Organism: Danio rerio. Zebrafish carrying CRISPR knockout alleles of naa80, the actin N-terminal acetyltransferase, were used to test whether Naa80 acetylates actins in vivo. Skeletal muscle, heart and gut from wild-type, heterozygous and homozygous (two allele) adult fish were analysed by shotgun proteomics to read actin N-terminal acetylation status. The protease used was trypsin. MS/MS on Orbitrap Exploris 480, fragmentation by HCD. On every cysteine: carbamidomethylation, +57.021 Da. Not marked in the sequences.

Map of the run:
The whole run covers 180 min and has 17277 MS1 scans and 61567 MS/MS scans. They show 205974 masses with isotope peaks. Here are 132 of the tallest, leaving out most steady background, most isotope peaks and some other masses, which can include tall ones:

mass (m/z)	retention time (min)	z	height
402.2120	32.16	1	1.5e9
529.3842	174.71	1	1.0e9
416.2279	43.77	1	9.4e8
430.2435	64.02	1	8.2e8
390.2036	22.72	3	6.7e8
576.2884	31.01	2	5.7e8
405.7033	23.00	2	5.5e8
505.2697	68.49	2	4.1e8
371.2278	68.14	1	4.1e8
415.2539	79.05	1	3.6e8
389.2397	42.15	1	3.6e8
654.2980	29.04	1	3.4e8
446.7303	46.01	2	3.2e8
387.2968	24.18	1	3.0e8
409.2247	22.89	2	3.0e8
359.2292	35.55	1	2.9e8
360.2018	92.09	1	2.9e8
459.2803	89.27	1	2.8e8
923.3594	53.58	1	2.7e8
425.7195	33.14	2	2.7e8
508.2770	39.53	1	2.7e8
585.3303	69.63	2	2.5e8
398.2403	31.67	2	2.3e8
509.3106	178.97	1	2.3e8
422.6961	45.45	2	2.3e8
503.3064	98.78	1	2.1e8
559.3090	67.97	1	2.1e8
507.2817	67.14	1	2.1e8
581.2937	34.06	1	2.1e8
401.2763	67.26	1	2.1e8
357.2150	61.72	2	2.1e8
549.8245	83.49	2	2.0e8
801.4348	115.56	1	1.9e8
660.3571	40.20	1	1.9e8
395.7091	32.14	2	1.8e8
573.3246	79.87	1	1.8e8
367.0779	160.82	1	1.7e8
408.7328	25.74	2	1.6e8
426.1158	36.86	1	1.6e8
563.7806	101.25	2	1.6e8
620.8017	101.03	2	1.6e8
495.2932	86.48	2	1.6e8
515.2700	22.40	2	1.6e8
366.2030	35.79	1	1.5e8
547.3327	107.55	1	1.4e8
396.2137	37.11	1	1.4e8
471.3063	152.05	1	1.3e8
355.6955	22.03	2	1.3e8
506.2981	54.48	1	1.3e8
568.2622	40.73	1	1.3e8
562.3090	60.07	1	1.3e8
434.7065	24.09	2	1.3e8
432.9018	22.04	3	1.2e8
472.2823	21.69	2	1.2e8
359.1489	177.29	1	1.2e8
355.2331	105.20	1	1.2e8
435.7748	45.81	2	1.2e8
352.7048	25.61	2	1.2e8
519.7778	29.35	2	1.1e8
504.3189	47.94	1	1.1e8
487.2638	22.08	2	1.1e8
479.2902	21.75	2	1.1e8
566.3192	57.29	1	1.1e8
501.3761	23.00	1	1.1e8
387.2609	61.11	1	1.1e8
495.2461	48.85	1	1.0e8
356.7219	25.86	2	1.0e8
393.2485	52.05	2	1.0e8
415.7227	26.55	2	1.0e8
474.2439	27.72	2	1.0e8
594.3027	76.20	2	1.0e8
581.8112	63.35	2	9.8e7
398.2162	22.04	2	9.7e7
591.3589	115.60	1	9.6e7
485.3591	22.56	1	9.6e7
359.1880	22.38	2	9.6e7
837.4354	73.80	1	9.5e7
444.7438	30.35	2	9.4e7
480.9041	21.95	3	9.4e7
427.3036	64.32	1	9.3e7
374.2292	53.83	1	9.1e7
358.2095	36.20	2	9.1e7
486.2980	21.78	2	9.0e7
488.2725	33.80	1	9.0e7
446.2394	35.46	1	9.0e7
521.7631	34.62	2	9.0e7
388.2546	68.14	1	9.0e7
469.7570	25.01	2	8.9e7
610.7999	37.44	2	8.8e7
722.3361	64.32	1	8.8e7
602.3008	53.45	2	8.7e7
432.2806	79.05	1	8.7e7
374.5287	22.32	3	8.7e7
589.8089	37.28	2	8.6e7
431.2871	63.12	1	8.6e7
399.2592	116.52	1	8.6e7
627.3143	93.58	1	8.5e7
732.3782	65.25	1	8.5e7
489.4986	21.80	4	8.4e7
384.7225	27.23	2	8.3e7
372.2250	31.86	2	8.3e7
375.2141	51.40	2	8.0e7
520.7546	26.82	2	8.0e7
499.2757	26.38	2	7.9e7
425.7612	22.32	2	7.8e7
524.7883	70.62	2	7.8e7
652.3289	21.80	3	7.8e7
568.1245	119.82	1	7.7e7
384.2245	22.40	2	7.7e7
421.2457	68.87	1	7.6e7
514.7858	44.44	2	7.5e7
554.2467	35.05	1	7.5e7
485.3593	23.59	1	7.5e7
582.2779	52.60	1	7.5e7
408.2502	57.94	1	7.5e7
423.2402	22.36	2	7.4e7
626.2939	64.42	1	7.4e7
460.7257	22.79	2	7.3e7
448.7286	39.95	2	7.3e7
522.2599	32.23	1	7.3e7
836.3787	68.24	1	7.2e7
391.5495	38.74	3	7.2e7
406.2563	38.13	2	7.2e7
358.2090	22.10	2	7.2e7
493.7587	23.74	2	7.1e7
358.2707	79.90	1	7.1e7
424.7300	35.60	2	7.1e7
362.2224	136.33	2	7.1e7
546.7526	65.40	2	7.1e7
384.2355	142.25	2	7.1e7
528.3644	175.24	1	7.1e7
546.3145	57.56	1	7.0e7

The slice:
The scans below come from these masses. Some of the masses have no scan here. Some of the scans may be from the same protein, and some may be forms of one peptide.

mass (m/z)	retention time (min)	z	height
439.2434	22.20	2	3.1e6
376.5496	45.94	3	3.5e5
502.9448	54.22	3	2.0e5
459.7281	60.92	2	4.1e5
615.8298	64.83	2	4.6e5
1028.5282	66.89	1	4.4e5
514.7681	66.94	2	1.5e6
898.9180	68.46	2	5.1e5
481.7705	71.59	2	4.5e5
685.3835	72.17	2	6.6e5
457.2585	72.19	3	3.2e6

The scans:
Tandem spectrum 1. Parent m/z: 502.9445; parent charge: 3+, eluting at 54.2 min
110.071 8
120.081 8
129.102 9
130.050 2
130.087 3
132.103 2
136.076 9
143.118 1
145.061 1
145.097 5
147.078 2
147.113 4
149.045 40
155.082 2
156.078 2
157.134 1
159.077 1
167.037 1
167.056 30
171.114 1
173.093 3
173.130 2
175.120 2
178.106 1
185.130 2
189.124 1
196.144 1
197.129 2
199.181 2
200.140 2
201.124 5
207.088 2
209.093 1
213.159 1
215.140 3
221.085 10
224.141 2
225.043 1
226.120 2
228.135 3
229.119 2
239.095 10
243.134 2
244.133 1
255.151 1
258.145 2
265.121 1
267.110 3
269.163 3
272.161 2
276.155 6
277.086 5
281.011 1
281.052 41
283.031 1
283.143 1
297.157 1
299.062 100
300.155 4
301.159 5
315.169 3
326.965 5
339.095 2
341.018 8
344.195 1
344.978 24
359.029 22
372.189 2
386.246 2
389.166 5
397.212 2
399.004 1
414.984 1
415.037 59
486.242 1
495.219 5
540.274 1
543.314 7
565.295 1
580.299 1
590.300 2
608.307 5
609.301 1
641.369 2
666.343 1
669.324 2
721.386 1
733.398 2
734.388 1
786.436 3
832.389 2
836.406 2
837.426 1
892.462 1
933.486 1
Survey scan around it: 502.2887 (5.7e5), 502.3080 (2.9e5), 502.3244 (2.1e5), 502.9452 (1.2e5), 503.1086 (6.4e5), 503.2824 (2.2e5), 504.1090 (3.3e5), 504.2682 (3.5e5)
Assignments: 110.071 -> imm. H, 129.102 -> y1-H2O, 130.087 -> y1-NH3, 147.113 -> y1, 258.145 -> y2-H2O, 267.110 -> b2, 272.161 -> y5++, 276.155 -> y2, 495.219 -> b4, 543.314 -> y5, 590.300 -> b5-H2O, 608.307 -> b5, 721.386 -> b6, 786.436 -> y7, 836.406 -> b7
Proposed peptide: HELDLLDKPGLEK 0.85

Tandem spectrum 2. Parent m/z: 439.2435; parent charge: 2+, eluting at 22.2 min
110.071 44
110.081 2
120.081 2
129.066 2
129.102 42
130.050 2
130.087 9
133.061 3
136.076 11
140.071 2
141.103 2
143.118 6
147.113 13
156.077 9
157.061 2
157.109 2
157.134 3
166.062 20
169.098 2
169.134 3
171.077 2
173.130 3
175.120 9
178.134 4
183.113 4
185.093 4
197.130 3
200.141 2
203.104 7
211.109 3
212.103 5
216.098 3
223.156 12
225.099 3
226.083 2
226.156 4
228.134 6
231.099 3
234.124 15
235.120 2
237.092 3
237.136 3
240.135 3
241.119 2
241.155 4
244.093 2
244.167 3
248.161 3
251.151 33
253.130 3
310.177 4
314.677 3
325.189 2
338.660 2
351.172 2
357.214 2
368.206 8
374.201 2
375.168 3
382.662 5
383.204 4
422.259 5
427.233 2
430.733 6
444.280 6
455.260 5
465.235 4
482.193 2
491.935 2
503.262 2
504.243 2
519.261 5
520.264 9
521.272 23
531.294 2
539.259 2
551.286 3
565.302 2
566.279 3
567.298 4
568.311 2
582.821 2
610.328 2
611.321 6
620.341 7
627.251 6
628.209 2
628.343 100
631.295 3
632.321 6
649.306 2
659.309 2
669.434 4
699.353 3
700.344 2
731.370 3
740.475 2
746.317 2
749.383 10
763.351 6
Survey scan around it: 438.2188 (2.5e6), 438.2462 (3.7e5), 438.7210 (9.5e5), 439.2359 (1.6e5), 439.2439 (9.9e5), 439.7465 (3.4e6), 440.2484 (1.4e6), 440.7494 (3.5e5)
Assignments: 129.102 -> y1-H2O, 130.087 -> y1-NH3, 136.076 -> imm. Y, 147.113 -> y1, 240.135 -> b2-H2O, 241.119 -> b2-NH3, 310.177 -> y2, 357.214 -> b3, 430.733 -> precursor-NH3++, 503.262 -> y4-H2O, 504.243 -> y4-NH3, 521.272 -> y4, 551.286 -> b5-NH3, 568.311 -> b5, 620.341 -> y5, 731.370 -> b6, 749.383 -> y6
Proposed peptide: KEVPNYK 0.95

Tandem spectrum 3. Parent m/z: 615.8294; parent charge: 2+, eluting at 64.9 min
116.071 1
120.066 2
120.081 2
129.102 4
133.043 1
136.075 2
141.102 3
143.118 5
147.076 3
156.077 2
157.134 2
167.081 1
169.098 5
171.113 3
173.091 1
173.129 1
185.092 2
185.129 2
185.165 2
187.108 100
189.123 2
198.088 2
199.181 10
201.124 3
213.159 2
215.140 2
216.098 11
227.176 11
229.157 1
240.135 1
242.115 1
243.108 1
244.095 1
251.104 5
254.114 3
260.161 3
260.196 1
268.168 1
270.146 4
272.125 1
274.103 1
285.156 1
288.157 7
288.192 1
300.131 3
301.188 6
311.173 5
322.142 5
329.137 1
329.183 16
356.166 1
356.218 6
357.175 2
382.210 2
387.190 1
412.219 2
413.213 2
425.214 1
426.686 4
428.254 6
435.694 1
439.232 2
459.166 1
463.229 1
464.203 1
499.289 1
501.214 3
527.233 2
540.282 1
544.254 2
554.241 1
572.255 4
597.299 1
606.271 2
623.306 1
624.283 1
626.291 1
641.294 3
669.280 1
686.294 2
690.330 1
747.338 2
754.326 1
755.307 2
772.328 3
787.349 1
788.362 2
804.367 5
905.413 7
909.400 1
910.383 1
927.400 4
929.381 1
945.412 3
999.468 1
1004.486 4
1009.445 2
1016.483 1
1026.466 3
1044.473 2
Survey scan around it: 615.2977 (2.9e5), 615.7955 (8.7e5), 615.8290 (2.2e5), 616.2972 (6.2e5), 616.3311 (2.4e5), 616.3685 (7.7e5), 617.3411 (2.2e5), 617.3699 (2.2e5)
Assignments: 136.075 -> imm. Y, 156.077 -> y1, 199.181 -> a2, 227.176 -> b2, 243.108 -> y2, 300.131 -> y3, 413.213 -> y4, 690.330 -> y7, 747.338 -> y8, 804.367 -> y9, 905.413 -> y10, 1004.486 -> y11
Proposed peptide: ILVTGGGGYIGSH 0.90

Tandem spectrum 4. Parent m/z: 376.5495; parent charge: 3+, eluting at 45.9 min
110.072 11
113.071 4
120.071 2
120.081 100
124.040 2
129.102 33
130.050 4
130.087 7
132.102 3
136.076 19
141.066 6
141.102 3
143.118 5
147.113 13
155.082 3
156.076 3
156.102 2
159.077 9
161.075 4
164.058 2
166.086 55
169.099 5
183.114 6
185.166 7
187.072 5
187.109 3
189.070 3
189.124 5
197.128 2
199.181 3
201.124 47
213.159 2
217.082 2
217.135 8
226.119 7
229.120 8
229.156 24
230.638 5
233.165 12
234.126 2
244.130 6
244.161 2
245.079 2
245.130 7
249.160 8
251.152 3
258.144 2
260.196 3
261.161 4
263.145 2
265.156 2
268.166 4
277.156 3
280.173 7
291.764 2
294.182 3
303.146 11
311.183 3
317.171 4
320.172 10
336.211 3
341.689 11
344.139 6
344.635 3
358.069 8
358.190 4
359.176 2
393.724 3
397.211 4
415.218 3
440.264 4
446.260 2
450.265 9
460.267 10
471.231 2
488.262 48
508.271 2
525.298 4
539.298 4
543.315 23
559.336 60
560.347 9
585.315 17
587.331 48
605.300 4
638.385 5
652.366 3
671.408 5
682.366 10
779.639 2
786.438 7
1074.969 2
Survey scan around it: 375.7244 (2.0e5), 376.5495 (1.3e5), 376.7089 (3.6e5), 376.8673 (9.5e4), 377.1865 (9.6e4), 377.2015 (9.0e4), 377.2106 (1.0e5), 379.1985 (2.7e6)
Compared with scan 1, the neutral mass is about 379.18 Da lighter. Shared peaks include that scan's y1, y5 and y7. Moved by the same mass: that scan's b5 to 229.120 (b2 here).
Assignments: 129.102 -> y1-H2O, 130.087 -> y1-NH3, 147.113 -> y1, 201.124 -> a2, 229.120 -> b2, 258.144 -> y2-H2O, 336.211 -> y6++, 341.689 -> b6++, 393.724 -> y7++, 446.260 -> y4, 450.265 -> y8++, 525.298 -> y5-H2O, 543.315 -> y5, 585.315 -> b5, 671.408 -> y6, 682.366 -> b6, 786.438 -> y7
Proposed peptide: DLLDKPGLEK 0.99

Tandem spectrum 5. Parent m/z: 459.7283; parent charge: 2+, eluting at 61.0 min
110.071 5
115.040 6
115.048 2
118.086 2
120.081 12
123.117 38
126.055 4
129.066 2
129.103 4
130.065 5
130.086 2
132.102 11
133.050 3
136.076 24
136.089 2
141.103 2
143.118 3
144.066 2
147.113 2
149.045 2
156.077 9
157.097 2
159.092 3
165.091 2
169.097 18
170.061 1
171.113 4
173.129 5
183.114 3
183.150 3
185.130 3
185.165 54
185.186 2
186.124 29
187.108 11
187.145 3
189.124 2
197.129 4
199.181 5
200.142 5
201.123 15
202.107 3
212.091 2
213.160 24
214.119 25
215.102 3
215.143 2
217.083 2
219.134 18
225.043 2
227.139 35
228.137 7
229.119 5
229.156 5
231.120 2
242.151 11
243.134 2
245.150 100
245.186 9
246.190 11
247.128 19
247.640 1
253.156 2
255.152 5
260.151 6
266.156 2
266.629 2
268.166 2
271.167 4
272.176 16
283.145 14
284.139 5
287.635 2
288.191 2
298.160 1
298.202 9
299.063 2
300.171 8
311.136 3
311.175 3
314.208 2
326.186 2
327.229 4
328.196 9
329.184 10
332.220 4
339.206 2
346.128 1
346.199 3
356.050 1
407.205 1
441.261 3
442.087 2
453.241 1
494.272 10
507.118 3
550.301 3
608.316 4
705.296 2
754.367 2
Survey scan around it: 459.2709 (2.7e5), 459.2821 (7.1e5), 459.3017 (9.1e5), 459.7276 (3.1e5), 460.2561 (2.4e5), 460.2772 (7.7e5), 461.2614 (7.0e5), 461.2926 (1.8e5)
Assignments: no assignments
Proposed peptide: no peptide assigned

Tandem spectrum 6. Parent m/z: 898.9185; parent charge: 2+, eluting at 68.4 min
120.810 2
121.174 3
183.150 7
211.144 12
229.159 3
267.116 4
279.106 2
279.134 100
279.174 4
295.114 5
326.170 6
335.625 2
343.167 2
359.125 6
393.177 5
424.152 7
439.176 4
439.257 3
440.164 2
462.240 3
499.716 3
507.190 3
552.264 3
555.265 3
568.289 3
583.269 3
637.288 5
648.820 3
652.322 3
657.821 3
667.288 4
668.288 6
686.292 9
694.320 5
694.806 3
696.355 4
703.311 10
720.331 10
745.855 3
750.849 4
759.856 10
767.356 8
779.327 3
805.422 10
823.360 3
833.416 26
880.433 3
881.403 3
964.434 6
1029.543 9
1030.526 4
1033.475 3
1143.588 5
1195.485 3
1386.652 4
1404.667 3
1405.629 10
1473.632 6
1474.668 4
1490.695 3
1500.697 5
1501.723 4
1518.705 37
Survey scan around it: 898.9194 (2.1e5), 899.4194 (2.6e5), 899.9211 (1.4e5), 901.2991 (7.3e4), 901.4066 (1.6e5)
Assignments: 183.150 -> a2, 211.144 -> b2, 279.134 -> y2, 326.170 -> internal PID, 393.177 -> y3, 439.257 -> b4, 568.289 -> b5, 694.320 -> b13-NH3++, 696.355 -> b6, 720.331 -> internal PIDEQH, 750.849 -> b14-H2O++, 759.856 -> b14++, 805.422 -> a7, 833.416 -> b7, 964.434 -> y9, 1029.543 -> b9, 1143.588 -> b11, 1386.652 -> b13-H2O, 1404.667 -> b13, 1473.632 -> y13, 1500.697 -> b14-H2O, 1518.705 -> b14
Proposed peptide: LPIDEQHPVGGCTNPY 0.99

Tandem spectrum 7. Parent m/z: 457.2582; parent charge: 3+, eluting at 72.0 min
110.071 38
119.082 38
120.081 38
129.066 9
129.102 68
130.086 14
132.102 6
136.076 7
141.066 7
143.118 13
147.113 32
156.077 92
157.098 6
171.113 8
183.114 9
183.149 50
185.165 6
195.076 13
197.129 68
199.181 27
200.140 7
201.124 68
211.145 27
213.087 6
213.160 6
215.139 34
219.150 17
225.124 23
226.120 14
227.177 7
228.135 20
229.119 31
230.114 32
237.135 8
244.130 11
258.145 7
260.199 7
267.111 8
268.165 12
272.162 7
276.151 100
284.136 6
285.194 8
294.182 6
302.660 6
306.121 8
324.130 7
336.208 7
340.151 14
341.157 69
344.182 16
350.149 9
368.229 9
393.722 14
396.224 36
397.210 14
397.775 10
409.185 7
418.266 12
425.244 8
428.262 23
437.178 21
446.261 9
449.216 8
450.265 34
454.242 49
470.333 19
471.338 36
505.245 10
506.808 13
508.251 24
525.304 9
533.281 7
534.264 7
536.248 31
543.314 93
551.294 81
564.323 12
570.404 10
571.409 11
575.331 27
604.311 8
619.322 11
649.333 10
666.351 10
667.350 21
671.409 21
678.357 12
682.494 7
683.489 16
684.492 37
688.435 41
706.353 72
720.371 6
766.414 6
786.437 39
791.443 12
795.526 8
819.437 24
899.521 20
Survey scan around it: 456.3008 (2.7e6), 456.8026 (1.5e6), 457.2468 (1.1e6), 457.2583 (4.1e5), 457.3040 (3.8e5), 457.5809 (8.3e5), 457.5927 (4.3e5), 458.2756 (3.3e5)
Compared with scan 1, this peptide measures about 137.06 Da lighter. Shared peaks include scan 1's y1, y5, y5++ and y7.
Assignments: 129.102 -> y1-H2O, 130.086 -> y1-NH3, 147.113 -> y1, 215.139 -> a2, 225.124 -> b2-H2O, 258.145 -> y2-H2O, 268.165 -> internal PGL, 272.162 -> y5++, 336.208 -> y6++, 340.151 -> b3-H2O, 393.722 -> y7++, 397.210 -> internal PGLE, 446.261 -> y4, 450.265 -> y8++, 454.242 -> b8-NH3++, 506.808 -> y9++, 525.304 -> y5-H2O, 543.314 -> y5, 564.323 -> y10++, 671.409 -> y6, 786.437 -> y7, 899.521 -> y8
Proposed peptide: ELDLLDKPGLEK 0.99

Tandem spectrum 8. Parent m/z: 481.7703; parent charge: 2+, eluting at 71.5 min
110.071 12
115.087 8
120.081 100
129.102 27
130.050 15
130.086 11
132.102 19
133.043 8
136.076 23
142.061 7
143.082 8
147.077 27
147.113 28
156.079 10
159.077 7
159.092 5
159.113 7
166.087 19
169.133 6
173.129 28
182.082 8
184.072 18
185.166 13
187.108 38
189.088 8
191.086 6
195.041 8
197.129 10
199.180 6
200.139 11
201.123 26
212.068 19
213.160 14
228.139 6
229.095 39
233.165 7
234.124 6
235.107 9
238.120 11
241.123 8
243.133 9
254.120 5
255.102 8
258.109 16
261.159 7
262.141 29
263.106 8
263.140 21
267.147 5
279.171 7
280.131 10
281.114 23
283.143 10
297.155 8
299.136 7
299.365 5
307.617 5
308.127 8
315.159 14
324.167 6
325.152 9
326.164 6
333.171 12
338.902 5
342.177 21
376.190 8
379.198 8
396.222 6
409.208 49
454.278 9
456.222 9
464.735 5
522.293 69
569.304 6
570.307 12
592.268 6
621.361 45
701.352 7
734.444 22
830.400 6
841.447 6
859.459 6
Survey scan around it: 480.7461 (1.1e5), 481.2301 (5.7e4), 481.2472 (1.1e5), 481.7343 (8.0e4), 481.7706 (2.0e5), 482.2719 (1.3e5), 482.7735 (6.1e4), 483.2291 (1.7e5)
Assignments: 120.081 -> imm. F, 129.102 -> y1-H2O, 130.086 -> y1-NH3, 147.113 -> y1, 212.068 -> b2-NH3, 229.095 -> b2, 262.141 -> y2, 324.167 -> b3-H2O, 325.152 -> b3-NH3, 342.177 -> b3, 409.208 -> y3, 522.293 -> y4, 621.361 -> y5, 734.444 -> y6
Proposed peptide: NNLVLFDK 0.99

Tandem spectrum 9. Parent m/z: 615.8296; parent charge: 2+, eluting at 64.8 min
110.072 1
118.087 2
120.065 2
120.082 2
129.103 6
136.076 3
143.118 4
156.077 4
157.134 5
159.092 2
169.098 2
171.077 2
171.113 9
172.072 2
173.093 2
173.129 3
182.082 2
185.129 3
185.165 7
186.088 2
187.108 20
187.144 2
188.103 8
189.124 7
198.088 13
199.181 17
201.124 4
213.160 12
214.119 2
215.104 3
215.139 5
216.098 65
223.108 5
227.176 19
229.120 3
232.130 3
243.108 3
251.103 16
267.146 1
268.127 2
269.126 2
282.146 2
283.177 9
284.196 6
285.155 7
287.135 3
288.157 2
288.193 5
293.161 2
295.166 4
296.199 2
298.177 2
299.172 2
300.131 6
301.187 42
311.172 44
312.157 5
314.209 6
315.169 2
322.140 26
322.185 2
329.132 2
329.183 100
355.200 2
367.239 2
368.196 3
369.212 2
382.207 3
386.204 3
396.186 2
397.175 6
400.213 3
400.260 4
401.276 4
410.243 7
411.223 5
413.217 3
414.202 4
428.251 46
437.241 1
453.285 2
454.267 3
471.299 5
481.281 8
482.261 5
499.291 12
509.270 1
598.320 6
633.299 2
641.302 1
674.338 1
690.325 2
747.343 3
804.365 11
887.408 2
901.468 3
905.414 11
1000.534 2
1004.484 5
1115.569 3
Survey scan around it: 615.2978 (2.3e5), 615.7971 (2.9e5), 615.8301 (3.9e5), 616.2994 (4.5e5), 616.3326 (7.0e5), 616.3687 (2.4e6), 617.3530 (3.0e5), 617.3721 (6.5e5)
The same precursor as scan 3 and at about the same time. Shared peaks include scan 3's y2, y3, y4, y7, y8, y9, y10 and y11.
Assignments: 110.072 -> imm. H, 136.076 -> imm. Y, 156.077 -> y1, 199.181 -> a2, 227.176 -> b2, 243.108 -> y2, 300.131 -> y3, 413.217 -> y4, 633.299 -> y6, 690.325 -> y7, 747.343 -> y8, 804.365 -> y9, 887.408 -> y10-H2O, 905.414 -> y10, 1004.484 -> y11
Proposed peptide: ILVTGGGGYIGSH 0.90

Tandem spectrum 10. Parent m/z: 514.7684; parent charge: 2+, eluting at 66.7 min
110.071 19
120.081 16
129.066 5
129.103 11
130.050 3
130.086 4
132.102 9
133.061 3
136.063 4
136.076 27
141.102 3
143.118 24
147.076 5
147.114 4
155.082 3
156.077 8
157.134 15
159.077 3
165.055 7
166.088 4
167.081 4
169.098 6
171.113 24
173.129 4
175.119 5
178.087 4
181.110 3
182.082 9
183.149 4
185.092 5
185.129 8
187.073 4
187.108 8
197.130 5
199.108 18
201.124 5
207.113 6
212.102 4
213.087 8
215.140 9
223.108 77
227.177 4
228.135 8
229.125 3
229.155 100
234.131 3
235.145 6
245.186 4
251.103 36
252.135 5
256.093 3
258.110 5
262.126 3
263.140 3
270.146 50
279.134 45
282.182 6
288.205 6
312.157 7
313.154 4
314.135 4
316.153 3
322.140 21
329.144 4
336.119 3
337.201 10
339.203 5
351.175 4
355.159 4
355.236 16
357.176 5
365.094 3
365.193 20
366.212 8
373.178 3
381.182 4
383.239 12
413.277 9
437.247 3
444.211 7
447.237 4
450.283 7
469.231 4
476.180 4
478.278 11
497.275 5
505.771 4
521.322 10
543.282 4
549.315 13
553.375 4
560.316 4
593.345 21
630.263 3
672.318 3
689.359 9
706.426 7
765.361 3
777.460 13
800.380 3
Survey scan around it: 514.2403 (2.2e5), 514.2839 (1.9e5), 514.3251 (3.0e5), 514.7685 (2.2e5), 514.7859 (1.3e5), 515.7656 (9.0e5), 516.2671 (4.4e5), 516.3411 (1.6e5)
Assignments: 132.102 -> y1, 143.118 -> a2, 171.113 -> b2, 228.135 -> b3, 229.155 -> y2, 339.203 -> y3-H2O, 357.176 -> b4, 444.211 -> b5, 469.231 -> y4-NH3, 543.282 -> b6, 672.318 -> b7, 800.380 -> b8
Proposed peptide: AVGESVEQPL 0.99

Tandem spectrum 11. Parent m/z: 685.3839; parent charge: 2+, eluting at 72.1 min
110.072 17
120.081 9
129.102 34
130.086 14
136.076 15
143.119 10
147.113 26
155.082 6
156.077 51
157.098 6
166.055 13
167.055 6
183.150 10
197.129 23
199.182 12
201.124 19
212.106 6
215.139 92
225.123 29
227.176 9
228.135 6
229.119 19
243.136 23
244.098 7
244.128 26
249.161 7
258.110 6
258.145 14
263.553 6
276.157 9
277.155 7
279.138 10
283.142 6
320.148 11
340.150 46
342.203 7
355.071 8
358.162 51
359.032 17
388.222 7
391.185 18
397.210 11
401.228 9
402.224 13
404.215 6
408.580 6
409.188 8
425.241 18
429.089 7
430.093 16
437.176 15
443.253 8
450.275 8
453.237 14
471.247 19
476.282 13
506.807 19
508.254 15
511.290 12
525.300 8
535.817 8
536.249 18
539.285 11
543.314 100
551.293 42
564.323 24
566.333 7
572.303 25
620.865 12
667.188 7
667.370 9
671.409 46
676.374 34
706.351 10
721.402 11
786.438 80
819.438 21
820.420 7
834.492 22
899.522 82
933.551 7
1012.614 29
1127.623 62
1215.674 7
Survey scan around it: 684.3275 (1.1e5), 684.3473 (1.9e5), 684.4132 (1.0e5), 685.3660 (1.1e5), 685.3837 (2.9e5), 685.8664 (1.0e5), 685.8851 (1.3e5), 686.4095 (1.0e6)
The same neutral mass as scan 7, at another charge and at about the same time. The peaks in common include that scan's y1, y5, y6, y7, y8, y9++ and y10++.
Assignments: 129.102 -> y1-H2O, 130.086 -> y1-NH3, 147.113 -> y1, 155.082 -> internal PG, 199.182 -> internal LL-CO, 201.124 -> internal LD-CO, 215.139 -> a2, 225.123 -> b2-H2O, 227.176 -> internal LL, 229.119 -> internal LD, 243.136 -> b2, 244.128 -> internal DK, 258.145 -> y2-H2O, 276.157 -> y2, 340.150 -> b3-H2O, 342.203 -> internal LDL, 358.162 -> b3, 397.210 -> internal PGLE, 443.253 -> a4, 453.237 -> b4-H2O, 471.247 -> b4, 506.807 -> y9++, 525.300 -> y5-H2O, 543.314 -> y5, 564.323 -> y10++, 620.865 -> y11++, 671.409 -> y6, 676.374 -> precursor-H2O++, 786.438 -> y7, 899.522 -> y8, 1012.614 -> y9, 1127.623 -> y10
Proposed peptide: ELDLLDKPGLEK 0.99

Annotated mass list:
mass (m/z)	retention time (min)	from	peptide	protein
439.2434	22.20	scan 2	KEVPNYK	rps25
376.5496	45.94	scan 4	DLLDKPGLEK	gale
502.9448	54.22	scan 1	HELDLLDKPGLEK	gale
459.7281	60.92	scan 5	unlabelled	-
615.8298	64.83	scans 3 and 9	ILVTGGGGYIGSH	gale
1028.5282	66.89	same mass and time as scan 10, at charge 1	AVGESVEQPL	gale
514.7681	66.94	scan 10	AVGESVEQPL	gale
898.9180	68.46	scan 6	LPIDEQHPVGGCTNPY	gale
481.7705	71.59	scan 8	NNLVLFDK	rps25
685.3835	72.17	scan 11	ELDLLDKPGLEK	gale
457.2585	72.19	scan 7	ELDLLDKPGLEK	gale

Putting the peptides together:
- Scans 1, 3, 4, 6, 7, 9, 10 and 11: 6 peptides of UDP-glucose 4-epimerase (gale, F1Q5H4). These scans cover residues 5-17, 63-75, 93-102 and 142-157 of its 350 residues.
- Scans 2 and 8: 2 peptides of Small ribosomal subunit protein eS25 (rps25, Q6PBI5). These scans cover residues 44-51 and 59-65 of its 124 residues.